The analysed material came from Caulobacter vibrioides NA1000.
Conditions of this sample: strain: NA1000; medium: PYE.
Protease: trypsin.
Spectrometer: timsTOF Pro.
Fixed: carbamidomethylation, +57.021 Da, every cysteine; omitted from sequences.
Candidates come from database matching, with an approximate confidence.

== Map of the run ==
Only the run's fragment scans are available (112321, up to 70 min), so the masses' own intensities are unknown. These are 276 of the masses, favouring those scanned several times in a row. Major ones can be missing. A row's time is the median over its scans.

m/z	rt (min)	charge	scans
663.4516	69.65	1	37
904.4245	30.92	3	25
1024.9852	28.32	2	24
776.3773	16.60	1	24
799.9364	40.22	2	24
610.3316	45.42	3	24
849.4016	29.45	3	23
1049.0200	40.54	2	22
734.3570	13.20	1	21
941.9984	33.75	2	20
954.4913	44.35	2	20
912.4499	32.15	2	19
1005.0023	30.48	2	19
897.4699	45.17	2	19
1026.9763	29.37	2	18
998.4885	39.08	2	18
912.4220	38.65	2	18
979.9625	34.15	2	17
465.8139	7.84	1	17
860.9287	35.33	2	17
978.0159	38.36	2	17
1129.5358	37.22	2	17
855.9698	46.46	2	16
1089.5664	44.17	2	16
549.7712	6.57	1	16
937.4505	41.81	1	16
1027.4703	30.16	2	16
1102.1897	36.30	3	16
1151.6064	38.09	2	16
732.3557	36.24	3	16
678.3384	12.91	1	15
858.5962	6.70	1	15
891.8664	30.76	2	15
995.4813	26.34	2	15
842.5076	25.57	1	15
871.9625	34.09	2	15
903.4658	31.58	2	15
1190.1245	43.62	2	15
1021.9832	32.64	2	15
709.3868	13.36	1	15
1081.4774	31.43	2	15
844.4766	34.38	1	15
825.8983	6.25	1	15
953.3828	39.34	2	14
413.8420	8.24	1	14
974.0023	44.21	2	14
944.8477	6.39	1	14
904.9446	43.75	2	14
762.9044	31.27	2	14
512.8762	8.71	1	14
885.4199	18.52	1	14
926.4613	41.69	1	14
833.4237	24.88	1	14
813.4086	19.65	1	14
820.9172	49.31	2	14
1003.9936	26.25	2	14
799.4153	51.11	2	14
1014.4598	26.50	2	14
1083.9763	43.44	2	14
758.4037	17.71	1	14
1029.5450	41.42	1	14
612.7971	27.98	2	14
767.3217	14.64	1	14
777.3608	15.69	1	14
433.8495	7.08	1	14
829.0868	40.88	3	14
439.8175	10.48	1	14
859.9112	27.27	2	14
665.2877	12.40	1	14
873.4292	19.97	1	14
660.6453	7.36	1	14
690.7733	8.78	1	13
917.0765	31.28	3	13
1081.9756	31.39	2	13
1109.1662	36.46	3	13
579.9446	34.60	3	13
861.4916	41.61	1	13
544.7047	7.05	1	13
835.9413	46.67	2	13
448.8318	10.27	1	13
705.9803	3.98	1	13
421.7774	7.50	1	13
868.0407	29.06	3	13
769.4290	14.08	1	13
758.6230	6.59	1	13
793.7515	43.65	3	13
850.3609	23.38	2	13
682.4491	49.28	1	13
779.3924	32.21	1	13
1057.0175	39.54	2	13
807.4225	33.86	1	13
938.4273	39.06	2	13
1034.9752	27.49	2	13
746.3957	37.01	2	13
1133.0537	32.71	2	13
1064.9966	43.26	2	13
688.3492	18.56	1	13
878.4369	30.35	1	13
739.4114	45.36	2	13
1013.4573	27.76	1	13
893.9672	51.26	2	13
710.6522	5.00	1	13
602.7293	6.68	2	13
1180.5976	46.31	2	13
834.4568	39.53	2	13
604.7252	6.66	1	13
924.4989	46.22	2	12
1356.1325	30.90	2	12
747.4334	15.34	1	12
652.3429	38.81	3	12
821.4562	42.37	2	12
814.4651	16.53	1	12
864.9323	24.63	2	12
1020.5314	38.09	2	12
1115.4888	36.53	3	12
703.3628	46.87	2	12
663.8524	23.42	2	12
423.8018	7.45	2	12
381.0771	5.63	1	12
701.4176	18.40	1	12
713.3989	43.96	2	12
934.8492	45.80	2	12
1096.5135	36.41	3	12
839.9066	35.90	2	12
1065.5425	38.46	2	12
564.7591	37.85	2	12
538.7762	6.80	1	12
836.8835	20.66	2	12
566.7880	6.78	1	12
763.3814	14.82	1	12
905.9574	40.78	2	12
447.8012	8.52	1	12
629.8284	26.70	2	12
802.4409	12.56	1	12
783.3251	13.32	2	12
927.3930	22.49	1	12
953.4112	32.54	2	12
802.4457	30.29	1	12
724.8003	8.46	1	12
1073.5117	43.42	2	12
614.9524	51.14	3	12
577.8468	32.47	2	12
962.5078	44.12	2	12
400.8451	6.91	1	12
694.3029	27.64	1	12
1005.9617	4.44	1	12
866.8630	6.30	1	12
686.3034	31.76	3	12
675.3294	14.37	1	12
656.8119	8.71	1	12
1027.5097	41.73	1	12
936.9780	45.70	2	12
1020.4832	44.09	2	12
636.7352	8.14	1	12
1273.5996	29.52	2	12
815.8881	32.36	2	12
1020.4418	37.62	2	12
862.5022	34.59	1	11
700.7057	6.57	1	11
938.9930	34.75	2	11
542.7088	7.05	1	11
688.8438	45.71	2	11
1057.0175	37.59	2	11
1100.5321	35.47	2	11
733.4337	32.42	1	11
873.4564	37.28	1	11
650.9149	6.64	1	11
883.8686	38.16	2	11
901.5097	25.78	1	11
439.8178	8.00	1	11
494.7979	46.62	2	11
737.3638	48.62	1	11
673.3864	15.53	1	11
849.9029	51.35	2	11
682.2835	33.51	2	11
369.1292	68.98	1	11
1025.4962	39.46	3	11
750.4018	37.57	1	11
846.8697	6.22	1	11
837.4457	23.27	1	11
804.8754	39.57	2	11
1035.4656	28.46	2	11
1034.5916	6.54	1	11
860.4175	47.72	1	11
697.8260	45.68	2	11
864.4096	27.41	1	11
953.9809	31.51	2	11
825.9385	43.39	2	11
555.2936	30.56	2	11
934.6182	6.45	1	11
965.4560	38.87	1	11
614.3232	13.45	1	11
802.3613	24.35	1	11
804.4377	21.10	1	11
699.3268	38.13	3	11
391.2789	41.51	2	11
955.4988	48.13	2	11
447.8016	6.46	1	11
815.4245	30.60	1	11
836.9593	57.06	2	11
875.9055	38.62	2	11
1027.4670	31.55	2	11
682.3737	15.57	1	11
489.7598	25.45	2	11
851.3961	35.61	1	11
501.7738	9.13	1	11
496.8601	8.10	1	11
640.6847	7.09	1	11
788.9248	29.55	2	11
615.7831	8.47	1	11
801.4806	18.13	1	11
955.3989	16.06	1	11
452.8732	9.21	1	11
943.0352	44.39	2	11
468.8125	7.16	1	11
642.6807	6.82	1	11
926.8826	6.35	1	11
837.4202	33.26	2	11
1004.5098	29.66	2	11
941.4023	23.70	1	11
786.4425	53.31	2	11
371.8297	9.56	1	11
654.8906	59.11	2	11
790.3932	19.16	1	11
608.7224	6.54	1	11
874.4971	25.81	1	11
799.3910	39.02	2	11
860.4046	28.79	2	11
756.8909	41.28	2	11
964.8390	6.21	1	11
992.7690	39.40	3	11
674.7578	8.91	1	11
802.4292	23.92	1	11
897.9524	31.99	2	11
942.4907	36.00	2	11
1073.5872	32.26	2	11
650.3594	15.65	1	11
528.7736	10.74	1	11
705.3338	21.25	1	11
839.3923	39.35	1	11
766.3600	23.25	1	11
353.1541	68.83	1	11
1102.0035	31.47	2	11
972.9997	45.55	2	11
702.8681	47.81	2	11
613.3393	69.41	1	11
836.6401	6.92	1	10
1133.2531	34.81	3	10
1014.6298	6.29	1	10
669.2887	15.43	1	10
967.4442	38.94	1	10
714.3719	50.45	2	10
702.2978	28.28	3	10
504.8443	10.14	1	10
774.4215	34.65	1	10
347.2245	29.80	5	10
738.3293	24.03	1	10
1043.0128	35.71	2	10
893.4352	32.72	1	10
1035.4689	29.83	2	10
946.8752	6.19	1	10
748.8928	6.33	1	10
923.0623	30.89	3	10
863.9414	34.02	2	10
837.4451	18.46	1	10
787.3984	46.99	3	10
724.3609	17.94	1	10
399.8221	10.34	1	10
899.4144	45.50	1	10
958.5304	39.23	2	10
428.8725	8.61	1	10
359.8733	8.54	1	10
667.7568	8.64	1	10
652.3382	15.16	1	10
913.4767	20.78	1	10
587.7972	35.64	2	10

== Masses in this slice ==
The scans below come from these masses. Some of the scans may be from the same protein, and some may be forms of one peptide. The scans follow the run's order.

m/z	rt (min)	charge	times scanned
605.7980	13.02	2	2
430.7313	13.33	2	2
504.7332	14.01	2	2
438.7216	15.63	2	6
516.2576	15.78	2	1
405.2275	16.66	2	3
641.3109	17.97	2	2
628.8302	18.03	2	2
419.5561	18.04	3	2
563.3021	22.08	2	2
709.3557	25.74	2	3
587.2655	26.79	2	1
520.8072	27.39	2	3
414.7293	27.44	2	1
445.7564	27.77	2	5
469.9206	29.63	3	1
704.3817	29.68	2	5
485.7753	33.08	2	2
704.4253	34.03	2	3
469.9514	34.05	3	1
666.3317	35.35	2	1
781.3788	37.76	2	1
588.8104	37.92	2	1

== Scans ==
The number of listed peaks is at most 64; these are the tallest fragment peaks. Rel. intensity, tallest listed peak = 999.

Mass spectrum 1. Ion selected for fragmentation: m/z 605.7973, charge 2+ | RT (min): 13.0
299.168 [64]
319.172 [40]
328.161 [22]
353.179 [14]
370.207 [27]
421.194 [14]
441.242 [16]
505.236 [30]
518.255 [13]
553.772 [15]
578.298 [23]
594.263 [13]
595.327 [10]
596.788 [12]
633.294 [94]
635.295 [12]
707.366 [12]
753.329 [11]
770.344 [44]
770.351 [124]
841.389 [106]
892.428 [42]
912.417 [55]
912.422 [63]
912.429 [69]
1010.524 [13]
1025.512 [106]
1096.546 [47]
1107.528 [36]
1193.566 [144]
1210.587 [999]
Ranked matches:
#1 NALAAHQADSGR | 99%
Fragment matches:
319.172 y3
505.236 y5
633.294 y6
770.351 y7
841.389 y8
421.194 y8++
912.429 y9
1025.512 y10
1096.546 y11
299.168 b3
370.207 b4
441.242 b5
578.298 b6
892.428 b9
753.329 y7-NH3
353.179 b4-NH3
596.788 precursor-H2O++
1210.587 precursor

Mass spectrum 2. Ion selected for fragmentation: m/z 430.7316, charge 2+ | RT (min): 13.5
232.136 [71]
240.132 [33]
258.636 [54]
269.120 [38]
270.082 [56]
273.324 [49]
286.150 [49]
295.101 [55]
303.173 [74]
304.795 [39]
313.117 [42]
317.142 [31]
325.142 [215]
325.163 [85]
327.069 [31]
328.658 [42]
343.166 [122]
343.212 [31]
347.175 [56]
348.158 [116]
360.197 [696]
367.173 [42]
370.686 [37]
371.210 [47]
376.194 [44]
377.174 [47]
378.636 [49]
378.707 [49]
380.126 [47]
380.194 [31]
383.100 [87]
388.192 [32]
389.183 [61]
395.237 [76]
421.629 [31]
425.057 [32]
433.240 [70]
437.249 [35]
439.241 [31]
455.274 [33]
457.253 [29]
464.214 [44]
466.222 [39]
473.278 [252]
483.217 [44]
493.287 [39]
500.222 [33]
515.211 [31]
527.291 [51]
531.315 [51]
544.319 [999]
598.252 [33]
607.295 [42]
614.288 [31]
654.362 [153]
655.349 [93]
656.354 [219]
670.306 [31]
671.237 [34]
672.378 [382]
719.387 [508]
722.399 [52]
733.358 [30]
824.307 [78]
Ranked matches:
#1 STQAIGQR | 99%
Fragment matches:
303.173 y2
360.197 y3
473.278 y4
544.319 y5
672.378 y6
317.142 b3
286.150 y2-NH3
343.166 y3-NH3
527.291 y5-NH3
655.349 y6-NH3
378.707 y7-NH3++

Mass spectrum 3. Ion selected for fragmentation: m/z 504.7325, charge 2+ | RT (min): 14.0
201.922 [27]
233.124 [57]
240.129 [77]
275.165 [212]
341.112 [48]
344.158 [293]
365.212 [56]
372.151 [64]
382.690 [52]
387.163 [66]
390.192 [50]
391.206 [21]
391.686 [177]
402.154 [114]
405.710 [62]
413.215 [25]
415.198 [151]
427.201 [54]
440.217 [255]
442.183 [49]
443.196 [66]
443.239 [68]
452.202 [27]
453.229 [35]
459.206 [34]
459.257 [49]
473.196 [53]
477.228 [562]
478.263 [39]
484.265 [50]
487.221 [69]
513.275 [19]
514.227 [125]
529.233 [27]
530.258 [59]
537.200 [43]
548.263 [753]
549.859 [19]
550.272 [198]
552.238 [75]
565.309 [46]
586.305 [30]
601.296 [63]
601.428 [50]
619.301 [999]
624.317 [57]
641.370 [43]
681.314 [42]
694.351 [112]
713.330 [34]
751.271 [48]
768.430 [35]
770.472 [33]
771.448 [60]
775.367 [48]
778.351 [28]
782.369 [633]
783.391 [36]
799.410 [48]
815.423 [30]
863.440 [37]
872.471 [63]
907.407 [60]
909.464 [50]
Ranked matches:
#1 EPYAASDGAK | 99%
Fragment matches:
275.165 y3
390.192 y4
477.228 y5
548.263 y6
619.301 y7
782.369 y8
391.686 y8++
440.217 y9++
530.258 y6-H2O
601.296 y7-H2O
372.151 b3-H2O
443.196 b4-H2O
514.227 b5-H2O

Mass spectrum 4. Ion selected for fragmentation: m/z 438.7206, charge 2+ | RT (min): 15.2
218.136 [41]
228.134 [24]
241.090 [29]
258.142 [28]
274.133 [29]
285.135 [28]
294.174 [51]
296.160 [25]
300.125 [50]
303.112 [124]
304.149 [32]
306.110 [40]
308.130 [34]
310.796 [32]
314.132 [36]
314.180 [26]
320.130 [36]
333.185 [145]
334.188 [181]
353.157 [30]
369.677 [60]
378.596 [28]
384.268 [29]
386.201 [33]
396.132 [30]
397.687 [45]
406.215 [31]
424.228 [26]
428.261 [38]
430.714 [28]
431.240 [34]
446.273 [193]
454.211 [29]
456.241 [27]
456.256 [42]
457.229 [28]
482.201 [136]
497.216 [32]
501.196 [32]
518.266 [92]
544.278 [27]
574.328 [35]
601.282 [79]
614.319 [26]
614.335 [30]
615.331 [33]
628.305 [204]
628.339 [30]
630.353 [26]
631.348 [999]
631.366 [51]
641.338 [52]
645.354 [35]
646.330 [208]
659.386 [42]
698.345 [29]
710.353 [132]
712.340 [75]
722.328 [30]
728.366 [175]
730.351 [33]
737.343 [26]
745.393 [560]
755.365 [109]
Ranked matches:
#1 MNGQISAR | 99%
Fragment matches:
333.185 y3
446.273 y4
574.328 y5
631.348 y6
745.393 y7
303.112 b3
428.261 y4-H2O
614.319 y6-NH3
728.366 y7-NH3
386.201 internal-GQIS

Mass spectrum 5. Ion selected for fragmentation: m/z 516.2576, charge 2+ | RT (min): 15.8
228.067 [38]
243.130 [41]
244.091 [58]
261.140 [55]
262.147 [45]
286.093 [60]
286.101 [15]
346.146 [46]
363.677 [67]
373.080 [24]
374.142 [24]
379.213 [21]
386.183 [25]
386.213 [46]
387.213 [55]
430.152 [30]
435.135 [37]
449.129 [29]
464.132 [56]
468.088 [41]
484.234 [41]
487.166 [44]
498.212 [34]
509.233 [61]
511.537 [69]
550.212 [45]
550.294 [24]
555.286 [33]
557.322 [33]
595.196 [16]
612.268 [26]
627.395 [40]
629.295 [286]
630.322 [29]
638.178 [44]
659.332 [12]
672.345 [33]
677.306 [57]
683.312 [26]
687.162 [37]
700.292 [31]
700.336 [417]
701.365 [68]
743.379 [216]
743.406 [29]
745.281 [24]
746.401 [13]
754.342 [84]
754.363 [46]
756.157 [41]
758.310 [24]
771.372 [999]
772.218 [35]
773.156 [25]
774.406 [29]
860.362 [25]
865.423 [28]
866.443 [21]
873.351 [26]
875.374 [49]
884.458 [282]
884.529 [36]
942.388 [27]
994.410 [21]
Ranked matches:
#1 RQTQDAALE | 98%
Fragment matches:
261.140 y2
386.213 b3
629.295 b5
700.336 b6
771.372 b7
884.458 b8
243.130 y2-H2O
612.268 b5-NH3
683.312 b6-NH3
754.342 b7-NH3
866.443 b8-H2O
743.379 a7
244.091 internal-QD

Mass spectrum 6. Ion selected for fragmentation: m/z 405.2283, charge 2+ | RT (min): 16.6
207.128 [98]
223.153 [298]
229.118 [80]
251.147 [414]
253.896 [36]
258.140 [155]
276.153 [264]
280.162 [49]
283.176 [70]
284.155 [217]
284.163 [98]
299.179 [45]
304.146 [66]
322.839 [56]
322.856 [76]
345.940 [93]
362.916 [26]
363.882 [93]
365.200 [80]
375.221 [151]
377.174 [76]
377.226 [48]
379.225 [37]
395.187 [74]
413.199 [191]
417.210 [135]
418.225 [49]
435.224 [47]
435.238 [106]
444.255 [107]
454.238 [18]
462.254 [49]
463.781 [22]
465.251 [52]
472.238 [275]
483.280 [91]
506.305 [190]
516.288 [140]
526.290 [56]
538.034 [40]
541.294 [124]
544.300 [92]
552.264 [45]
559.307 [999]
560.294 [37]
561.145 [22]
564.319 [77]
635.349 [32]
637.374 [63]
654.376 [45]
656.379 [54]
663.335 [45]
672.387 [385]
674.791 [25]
Ranked matches:
#1 HLPSVEK | 99%
Fragment matches:
276.153 y2
375.221 y3
462.254 y4
559.307 y5
280.162 y5++
672.387 y6
251.147 b2
435.238 b4
663.335 b6
258.140 y2-H2O
541.294 y5-H2O
654.376 y6-H2O
516.288 b5-H2O
223.153 a2
635.349 a6
229.118 internal-VE
413.199 internal-PSVE

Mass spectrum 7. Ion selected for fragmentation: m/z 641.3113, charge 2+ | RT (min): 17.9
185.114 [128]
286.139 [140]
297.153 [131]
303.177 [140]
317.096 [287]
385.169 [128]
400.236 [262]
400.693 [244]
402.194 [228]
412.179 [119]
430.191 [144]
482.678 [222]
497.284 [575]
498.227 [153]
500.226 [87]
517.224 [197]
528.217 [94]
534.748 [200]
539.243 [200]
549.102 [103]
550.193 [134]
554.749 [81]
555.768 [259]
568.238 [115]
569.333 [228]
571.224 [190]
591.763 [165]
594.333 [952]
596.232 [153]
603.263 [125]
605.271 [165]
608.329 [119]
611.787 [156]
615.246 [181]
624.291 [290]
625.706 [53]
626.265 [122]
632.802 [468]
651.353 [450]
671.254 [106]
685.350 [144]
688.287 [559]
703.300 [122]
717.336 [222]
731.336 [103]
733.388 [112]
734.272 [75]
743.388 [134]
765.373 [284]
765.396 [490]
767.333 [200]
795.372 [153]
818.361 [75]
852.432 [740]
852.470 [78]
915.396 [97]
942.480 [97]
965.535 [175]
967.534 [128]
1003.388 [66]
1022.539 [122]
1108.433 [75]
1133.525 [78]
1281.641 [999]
Ranked matches:
#1 SGDGLSNGPPPGAR | 99%
Fragment matches:
303.177 y3
400.236 y4
497.284 y5
594.333 y6
651.353 y7
765.396 y8
852.432 y9
1022.539 y11
430.191 b5
517.224 b6
688.287 b8
412.179 b5-H2O
671.254 b8-NH3
767.333 b9-H2O
632.802 precursor-NH3++
286.139 internal-DGL

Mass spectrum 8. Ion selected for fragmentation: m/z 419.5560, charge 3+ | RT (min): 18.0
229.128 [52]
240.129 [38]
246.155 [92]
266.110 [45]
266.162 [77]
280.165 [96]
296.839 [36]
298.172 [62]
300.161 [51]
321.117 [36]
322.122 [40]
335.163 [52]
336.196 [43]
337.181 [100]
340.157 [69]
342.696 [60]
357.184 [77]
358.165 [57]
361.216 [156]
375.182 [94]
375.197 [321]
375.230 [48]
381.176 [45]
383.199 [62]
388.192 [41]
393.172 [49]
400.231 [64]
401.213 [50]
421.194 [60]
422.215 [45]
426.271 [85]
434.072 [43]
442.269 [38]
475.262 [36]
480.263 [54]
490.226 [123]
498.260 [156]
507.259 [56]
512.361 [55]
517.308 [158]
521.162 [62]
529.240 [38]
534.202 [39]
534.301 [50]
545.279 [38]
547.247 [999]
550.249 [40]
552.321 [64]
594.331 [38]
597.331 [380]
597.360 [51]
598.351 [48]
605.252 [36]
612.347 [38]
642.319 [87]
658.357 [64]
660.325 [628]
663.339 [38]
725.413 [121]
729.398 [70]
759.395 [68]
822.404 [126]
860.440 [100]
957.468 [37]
Ranked matches:
#1 NGKPTVLGDEAR | 99%
Fragment matches:
246.155 y2
375.197 y3
490.226 y4
547.247 y5
660.325 y6
759.395 y7
860.440 y8
300.161 b3
498.260 b5
597.331 b6
229.128 y2-NH3
357.184 y3-H2O
358.165 y3-NH3
529.240 y5-H2O
642.319 y6-H2O
422.215 y8-NH3++
534.301 y10-H2O++
480.263 b5-H2O
280.165 internal-PTV-H2O
298.172 internal-PTV
426.271 internal-KPTV

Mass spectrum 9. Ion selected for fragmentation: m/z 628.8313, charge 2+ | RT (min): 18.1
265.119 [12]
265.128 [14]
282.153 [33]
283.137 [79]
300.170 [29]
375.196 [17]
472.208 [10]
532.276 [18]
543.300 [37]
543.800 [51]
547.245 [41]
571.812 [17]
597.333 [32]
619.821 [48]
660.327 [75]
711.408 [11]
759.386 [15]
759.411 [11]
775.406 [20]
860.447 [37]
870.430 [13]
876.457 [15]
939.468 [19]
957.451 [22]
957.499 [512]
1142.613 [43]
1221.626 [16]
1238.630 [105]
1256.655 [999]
Same neutral mass as scan 8, in a different charge state and at about the same time. Shared peaks include scan 8's b3, b6, y3, y5, y6, y7 and y8.
Ranked matches:
#1 NGKPTVLGDEAR | 99%
Fragment matches:
375.196 y3
547.245 y5
660.327 y6
759.411 y7
860.447 y8
957.499 y9
543.300 y10++
1142.613 y11
571.812 y11++
300.170 b3
597.333 b6
472.208 y4-H2O
282.153 b3-H2O
283.137 b3-NH3
619.821 precursor-H2O++
1256.655 precursor

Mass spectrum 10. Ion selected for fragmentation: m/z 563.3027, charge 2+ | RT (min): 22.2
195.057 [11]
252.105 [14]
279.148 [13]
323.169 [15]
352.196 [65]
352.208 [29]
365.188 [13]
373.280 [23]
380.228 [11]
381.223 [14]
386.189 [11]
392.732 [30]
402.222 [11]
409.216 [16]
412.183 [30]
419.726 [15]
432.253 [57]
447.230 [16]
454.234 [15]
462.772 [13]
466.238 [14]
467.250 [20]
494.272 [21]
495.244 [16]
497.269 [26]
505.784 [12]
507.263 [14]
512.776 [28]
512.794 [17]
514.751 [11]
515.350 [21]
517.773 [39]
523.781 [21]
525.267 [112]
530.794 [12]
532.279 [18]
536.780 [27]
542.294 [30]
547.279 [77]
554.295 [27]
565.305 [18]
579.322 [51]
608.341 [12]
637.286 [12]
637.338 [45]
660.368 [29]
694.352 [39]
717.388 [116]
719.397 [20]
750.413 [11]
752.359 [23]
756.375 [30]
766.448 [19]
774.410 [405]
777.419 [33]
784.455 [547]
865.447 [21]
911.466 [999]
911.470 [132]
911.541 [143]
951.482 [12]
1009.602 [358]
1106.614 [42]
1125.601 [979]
Ranked matches:
#1 TIHGGLDSIGR | 99%
Fragment matches:
432.253 y4
547.279 y5
660.368 y6
717.388 y7
774.410 y8
911.470 y9
512.776 y10++
352.196 b3
409.216 b4
466.238 b5
579.322 b6
694.352 b7
951.482 b10
447.230 y9-H2O++
381.223 a4
554.295 precursor-H2O++
1125.601 precursor

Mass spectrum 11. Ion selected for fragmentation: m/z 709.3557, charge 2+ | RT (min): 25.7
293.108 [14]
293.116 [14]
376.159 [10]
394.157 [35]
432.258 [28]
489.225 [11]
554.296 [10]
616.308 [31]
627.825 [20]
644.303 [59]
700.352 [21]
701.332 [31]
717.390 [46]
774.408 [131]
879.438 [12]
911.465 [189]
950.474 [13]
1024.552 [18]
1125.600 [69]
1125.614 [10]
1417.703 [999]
Compared with scan 10, the neutral mass is about 292.11 Da heavier. Shared peaks include that scan's y4, y7, y8 and y9. Moved by the same mass: that scan's b3 to 644.303 (b5 here), b4 to 701.332 (b6 here).
Ranked matches:
#1 YETIHGGLDSIGR | 99%
Fragment matches:
432.258 y4
717.390 y7
774.408 y8
911.465 y9
1024.552 y10
1125.600 y11
627.825 y12++
293.116 b2
394.157 b3
644.303 b5
701.332 b6
554.296 y11-H2O++
489.225 b4-H2O
616.308 a5
700.352 precursor-H2O++
1417.703 precursor

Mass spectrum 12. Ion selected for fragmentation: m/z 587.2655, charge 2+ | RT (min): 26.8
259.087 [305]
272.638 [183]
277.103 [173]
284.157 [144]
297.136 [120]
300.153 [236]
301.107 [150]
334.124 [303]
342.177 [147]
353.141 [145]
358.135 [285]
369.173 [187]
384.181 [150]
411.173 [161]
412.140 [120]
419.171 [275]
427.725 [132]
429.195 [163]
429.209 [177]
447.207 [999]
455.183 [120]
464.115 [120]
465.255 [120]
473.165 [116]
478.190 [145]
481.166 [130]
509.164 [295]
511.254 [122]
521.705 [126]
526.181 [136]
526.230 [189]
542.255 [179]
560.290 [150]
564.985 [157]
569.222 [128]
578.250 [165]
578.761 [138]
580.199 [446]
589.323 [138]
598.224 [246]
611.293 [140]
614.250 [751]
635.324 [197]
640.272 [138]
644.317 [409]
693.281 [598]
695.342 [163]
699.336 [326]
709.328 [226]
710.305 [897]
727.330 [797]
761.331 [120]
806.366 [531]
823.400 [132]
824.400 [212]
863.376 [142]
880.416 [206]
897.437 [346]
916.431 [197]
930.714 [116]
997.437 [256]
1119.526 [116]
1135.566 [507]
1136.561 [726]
Ranked matches:
#1 ANQDNALLGEE | 45%
Fragment matches:
277.103 y2
334.124 y3
447.207 y4
560.290 y5
614.250 b6
727.330 b7
897.437 b9
429.195 y4-H2O
412.140 b4-NH3
526.181 b5-NH3
709.328 b7-H2O
710.305 b7-NH3
823.400 b8-NH3
880.416 b9-NH3
699.336 a7
578.761 precursor-NH3++
300.153 internal-LGE
358.135 internal-NQD

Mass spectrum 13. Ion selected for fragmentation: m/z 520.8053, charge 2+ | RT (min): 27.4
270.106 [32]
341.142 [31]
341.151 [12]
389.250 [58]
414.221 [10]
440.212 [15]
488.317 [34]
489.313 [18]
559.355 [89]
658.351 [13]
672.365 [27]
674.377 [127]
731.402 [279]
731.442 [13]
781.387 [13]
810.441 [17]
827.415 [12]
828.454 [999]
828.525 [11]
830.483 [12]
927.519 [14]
Ranked matches:
#1 IVPGDAVLTR | 99%
Fragment matches:
389.250 y3
488.317 y4
559.355 y5
674.377 y6
731.402 y7
828.454 y8
927.519 y9
810.441 y8-H2O
270.106 internal-PGD
341.142 internal-PGDA
440.212 internal-PGDAV

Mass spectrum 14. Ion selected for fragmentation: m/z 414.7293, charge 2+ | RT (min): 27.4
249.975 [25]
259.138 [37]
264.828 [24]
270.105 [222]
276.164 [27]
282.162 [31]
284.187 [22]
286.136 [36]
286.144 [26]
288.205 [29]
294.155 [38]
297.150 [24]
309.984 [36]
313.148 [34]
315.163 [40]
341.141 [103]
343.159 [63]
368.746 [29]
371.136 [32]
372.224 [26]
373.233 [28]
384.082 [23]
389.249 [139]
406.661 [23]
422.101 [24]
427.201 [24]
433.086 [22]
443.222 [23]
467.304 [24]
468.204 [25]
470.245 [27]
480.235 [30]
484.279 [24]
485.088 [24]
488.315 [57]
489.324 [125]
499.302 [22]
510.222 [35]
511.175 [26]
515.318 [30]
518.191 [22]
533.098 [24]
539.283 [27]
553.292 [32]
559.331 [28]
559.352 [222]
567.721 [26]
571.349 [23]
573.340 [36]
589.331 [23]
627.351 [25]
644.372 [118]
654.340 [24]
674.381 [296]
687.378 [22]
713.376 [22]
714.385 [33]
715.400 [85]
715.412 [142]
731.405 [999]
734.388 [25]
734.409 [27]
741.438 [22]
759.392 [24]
Compared with scan 13, the neutral mass is about 212.15 Da lighter. The peaks in common include that scan's y3, y4, y5, y6 and y7.
Ranked matches:
#1 PGDAVLTR | 99%
Fragment matches:
276.164 y2
389.249 y3
488.315 y4
559.352 y5
674.381 y6
731.405 y7
270.105 b3
341.141 b4
553.292 b6
654.340 b7
259.138 y2-NH3
372.224 y3-NH3
713.376 y7-H2O
714.385 y7-NH3
313.148 a4
286.136 internal-DAV
343.159 internal-GDAV

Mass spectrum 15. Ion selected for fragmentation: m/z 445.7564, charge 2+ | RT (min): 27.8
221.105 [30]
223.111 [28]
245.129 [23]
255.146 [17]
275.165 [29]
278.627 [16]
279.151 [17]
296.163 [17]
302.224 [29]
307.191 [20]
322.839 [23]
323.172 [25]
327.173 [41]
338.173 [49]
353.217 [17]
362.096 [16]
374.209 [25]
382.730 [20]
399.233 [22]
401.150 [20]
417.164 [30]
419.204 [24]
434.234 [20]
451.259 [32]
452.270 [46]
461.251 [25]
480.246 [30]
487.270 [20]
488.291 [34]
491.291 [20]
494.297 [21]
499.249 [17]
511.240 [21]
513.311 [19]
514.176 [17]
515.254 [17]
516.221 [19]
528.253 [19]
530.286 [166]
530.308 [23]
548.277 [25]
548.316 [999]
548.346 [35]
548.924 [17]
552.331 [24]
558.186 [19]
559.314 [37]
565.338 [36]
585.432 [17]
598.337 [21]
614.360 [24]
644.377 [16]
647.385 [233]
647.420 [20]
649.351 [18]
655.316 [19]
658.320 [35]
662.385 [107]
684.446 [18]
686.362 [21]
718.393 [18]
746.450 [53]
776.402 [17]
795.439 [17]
Ranked matches:
#1 GSVVPLYR | 98%
Fragment matches:
451.259 y3
548.316 y4
647.385 y5
746.450 y6
434.234 y3-NH3
530.308 y4-H2O
374.209 internal-PLY

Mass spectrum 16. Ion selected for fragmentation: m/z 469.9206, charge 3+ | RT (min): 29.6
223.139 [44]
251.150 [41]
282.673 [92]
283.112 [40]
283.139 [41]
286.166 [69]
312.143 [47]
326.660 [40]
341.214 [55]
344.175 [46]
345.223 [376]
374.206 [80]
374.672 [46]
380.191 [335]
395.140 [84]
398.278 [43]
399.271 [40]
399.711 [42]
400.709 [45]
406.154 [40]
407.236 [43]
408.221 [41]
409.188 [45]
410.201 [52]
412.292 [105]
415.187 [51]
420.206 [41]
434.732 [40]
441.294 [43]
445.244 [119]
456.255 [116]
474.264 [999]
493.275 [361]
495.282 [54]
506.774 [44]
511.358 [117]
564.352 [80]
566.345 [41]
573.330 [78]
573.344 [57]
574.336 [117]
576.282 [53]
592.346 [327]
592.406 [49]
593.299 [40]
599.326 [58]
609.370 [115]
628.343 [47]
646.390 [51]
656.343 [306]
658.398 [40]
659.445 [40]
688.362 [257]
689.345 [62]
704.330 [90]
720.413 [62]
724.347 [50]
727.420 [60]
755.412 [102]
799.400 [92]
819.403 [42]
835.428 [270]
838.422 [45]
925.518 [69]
Ranked matches:
#1 IEHLVQDVEGLR | 99%
Fragment matches:
345.223 y3
474.264 y4
573.330 y5
688.362 y6
380.191 b3
493.275 b4
592.346 b5
720.413 b6
835.428 b7
456.255 y4-H2O
799.400 y7-NH3
399.711 y7-H2O++
574.336 b5-H2O
564.352 a5
251.150 internal-HL
341.214 internal-LVQ

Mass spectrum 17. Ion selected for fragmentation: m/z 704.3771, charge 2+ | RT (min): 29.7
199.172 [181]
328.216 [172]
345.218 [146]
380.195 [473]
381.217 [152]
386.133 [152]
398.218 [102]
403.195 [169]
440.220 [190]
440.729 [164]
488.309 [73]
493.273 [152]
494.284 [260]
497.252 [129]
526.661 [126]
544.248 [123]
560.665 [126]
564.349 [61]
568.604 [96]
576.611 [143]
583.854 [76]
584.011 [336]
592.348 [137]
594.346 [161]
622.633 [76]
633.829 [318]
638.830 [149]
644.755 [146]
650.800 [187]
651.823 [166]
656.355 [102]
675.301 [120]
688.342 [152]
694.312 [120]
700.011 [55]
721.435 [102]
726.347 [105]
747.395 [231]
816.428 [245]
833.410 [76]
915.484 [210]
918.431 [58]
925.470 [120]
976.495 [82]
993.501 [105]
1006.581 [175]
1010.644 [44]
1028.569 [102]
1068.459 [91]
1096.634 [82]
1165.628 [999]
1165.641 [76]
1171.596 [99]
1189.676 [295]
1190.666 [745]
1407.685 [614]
The same neutral mass as scan 16, in a different charge state and at about the same time. The peaks in common include that scan's b3, b4, b5 and y3.
Ranked matches:
#1 IEHLVQDVEGLR | 90%
Fragment matches:
345.218 y3
816.428 y7
915.484 y8
1028.569 y9
1165.628 y10
380.195 b3
493.273 b4
592.348 b5
638.830 y11-H2O++
564.349 a5

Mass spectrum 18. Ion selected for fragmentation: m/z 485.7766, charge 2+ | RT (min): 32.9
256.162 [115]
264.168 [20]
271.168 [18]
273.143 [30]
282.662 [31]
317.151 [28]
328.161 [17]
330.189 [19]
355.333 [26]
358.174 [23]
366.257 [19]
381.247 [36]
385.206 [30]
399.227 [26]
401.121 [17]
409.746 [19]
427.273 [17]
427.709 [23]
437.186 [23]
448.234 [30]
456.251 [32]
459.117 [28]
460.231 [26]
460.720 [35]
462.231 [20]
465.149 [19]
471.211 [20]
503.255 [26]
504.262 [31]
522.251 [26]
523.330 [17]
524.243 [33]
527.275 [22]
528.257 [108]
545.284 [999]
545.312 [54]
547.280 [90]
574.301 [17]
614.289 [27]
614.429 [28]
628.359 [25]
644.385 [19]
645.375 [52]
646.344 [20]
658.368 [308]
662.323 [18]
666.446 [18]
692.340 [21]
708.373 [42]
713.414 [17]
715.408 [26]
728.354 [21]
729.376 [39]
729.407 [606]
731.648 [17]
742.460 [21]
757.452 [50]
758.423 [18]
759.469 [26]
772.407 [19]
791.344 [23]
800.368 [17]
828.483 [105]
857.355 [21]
Ranked matches:
#1 AAVALPCIR | 99%
Fragment matches:
448.234 y3
545.284 y4
273.143 y4++
658.368 y5
729.407 y6
828.483 y7
523.330 b6
527.275 y4-H2O
528.257 y4-NH3
381.247 internal-VALP

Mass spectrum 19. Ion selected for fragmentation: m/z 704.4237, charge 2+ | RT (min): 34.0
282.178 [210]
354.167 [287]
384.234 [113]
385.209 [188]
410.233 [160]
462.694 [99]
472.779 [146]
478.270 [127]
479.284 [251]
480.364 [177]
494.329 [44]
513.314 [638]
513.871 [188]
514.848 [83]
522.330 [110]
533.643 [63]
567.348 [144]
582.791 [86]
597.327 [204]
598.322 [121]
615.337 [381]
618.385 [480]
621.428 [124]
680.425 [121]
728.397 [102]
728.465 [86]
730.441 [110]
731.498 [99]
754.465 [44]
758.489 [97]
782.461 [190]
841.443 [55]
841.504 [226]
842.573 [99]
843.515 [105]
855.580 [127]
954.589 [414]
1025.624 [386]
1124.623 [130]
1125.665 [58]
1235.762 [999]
Ranked matches:
#1 TAPIALILHPHPK | 99%
Fragment matches:
478.270 y4
615.337 y5
841.504 y7
954.589 y8
1025.624 y9
513.314 y9++
1235.762 y11
618.385 y11++
567.348 b6
680.425 b7

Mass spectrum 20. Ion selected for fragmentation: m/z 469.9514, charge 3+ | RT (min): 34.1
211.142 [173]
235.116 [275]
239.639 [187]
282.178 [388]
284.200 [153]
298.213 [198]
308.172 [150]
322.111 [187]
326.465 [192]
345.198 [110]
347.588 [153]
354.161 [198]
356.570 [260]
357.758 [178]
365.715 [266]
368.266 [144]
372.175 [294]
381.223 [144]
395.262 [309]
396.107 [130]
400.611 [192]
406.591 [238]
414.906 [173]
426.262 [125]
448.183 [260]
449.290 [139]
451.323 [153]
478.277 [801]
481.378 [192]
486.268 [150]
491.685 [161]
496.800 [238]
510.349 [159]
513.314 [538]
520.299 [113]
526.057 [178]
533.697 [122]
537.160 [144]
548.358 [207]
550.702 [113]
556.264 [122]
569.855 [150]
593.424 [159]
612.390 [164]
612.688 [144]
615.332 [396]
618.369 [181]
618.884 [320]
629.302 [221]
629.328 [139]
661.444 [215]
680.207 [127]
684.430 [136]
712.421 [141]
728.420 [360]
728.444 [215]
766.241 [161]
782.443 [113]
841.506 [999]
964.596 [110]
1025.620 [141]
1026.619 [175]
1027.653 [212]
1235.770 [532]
The same neutral mass as scan 19, at another charge and at about the same time. The peaks in common include that scan's y4, y5, y7, y9, y9++ and y11.
Ranked matches:
#1 TAPIALILHPHPK | 99%
Fragment matches:
381.223 y3
478.277 y4
239.639 y4++
615.332 y5
308.172 y5++
728.420 y6
841.506 y7
1025.620 y9
513.314 y9++
569.855 y10++
1235.770 y11
282.178 internal-API
298.213 internal-IAL
372.175 internal-HPH
395.262 internal-PIAL
1026.619 y9 M+1

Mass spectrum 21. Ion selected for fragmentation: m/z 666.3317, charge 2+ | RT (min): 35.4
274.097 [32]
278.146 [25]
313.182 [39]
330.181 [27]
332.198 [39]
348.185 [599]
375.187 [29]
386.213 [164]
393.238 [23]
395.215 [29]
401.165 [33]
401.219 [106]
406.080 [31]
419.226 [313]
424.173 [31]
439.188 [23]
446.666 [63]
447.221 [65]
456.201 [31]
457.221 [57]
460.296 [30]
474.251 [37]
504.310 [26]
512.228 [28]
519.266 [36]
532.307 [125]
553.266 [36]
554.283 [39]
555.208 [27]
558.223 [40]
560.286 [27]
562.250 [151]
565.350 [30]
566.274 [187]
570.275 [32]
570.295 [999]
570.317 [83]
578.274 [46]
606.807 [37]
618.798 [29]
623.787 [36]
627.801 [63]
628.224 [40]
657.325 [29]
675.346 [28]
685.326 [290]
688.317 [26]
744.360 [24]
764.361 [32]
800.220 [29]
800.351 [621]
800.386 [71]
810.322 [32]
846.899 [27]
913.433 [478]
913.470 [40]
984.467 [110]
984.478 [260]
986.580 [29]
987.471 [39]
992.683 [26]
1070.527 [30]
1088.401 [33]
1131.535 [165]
Ranked matches:
#1 SIFALDDPSPNR | 99%
Fragment matches:
386.213 y3
570.295 y5
685.326 y6
800.351 y7
913.433 y8
457.221 y8++
984.478 y9
1131.535 y10
566.274 y10++
419.226 b4
532.307 b5
553.266 y5-NH3
330.181 b3-H2O
401.219 b4-H2O
744.360 b7-H2O
657.325 precursor-H2O++
332.198 internal-IFA
447.221 internal-FALD

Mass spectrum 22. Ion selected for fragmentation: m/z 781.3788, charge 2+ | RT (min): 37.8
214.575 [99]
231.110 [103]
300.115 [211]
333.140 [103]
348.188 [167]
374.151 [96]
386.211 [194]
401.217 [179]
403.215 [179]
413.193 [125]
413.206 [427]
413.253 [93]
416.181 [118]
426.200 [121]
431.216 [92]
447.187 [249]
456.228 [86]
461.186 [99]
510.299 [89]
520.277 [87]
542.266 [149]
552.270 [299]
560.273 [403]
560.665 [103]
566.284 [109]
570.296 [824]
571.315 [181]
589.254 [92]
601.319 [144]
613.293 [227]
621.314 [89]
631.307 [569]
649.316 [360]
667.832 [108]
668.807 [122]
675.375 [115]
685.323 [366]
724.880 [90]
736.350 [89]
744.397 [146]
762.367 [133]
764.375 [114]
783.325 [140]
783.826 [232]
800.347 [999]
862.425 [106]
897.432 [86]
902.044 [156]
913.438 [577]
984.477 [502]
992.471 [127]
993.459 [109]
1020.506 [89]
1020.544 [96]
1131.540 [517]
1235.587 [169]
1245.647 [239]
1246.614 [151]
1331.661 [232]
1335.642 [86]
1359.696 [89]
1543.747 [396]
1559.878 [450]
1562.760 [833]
Against scan 21, this peptide measures about 230.09 Da heavier. Shared peaks include scan 21's y3, y5, y6, y7, y8, y9, y10 and y10++. Shifted by that mass: that scan's b4 to 649.316 (b6 here).
Ranked matches:
#1 TESIFALDDPSPNR | 99%
Fragment matches:
386.211 y3
570.296 y5
685.323 y6
800.347 y7
913.438 y8
984.477 y9
1131.540 y10
566.284 y10++
1331.661 y12
431.216 b4
649.316 b6
992.471 b9
456.228 y4-NH3
783.325 y7-NH3
300.115 b3-H2O
413.206 b4-H2O
560.273 b5-H2O
631.307 b6-H2O
744.397 b7-H2O

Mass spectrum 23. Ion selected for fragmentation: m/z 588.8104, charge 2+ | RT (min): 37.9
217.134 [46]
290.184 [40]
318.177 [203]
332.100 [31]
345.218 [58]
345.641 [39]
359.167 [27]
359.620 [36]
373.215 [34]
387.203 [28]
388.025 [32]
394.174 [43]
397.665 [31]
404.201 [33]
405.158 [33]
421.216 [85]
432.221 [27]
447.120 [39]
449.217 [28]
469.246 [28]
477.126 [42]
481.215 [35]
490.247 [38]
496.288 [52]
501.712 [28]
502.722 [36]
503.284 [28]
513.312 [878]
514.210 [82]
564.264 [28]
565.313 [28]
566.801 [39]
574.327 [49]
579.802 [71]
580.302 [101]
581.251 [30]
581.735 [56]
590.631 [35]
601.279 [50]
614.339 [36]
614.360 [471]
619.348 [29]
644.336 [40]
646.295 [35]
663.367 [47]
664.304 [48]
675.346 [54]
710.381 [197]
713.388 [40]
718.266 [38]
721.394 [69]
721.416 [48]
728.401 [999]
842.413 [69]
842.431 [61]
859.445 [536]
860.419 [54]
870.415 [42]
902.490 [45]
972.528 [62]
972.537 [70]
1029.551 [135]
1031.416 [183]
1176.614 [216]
Ranked matches:
#1 FGLMNTPAGLR | 99%
Fragment matches:
345.218 y3
513.312 y5
614.360 y6
728.401 y7
859.445 y8
972.528 y9
1029.551 y10
318.177 b3
449.217 b4
664.304 b6
496.288 y5-NH3
710.381 y7-H2O
842.413 y8-NH3
421.216 y8-H2O++
646.295 b6-H2O
290.184 a3
579.802 precursor-H2O++
580.302 precursor-NH3++
1176.614 precursor

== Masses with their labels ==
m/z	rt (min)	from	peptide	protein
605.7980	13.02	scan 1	NALAAHQADSGR	creS
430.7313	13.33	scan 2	STQAIGQR	creS
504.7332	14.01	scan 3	EPYAASDGAK	UDP-N-acetylglucosamine 4,6-dehydratase (A0A0H3C4S3)
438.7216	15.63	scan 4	MNGQISAR	creS
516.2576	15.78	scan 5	RQTQDAALE	creS
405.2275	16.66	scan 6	HLPSVEK	Alpha/beta hydrolase family protein (A0A0H3C8L2)
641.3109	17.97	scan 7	SGDGLSNGPPPGAR	phhA
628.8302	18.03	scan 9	NGKPTVLGDEAR	creS
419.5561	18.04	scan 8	NGKPTVLGDEAR	creS
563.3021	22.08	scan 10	TIHGGLDSIGR	creS
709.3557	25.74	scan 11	YETIHGGLDSIGR	creS
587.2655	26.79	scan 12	ANQDNALLGEE (only a guess)	creS, if the peptide is right
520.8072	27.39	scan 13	IVPGDAVLTR	phhA
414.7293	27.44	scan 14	PGDAVLTR	phhA
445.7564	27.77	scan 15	GSVVPLYR	UDP-N-acetylglucosamine 4,6-dehydratase (A0A0H3C4S3)
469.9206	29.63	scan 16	IEHLVQDVEGLR	creS
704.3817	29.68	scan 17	IEHLVQDVEGLR	creS
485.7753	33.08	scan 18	AAVALPCIR	trpC
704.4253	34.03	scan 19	TAPIALILHPHPK	Alpha/beta hydrolase family protein (A0A0H3C8L2)
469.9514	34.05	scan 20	TAPIALILHPHPK	Alpha/beta hydrolase family protein (A0A0H3C8L2)
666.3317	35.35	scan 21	SIFALDDPSPNR	phhA
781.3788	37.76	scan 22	TESIFALDDPSPNR	phhA
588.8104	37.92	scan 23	FGLMNTPAGLR	phhA

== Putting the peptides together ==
- Scans 1, 2, 4, 5, 8, 9, 10, 11, 16 and 17: 8 peptides of Intermediate filament-like cell shape determinant creS (creS, A0A0H3CD98). These scans cover residues 13-24, 34-54, 129-137, 171-182, 253-264 and 300-307 of its 457 residues. Scan 12 may belong here too.
- Scans 3 and 15: 2 peptides of UDP-N-acetylglucosamine 4,6-dehydratase (CCNA_00233, A0A0H3C4S3). These scans cover residues 189-196 and 305-314 of its 345 residues.
- Scans 6, 19 and 20: 2 peptides of Alpha/beta hydrolase family protein (CCNA_01943, A0A0H3C8L2). These scans cover residues 24-36 and 195-201 of its 216 residues.
- Scans 7, 13, 14, 21, 22 and 23: 6 peptides of Phenylalanine-4-hydroxylase (phhA, Q9A7V7). These scans cover residues 2-15, 176-186, 197-210 and 267-276 of its 294 residues.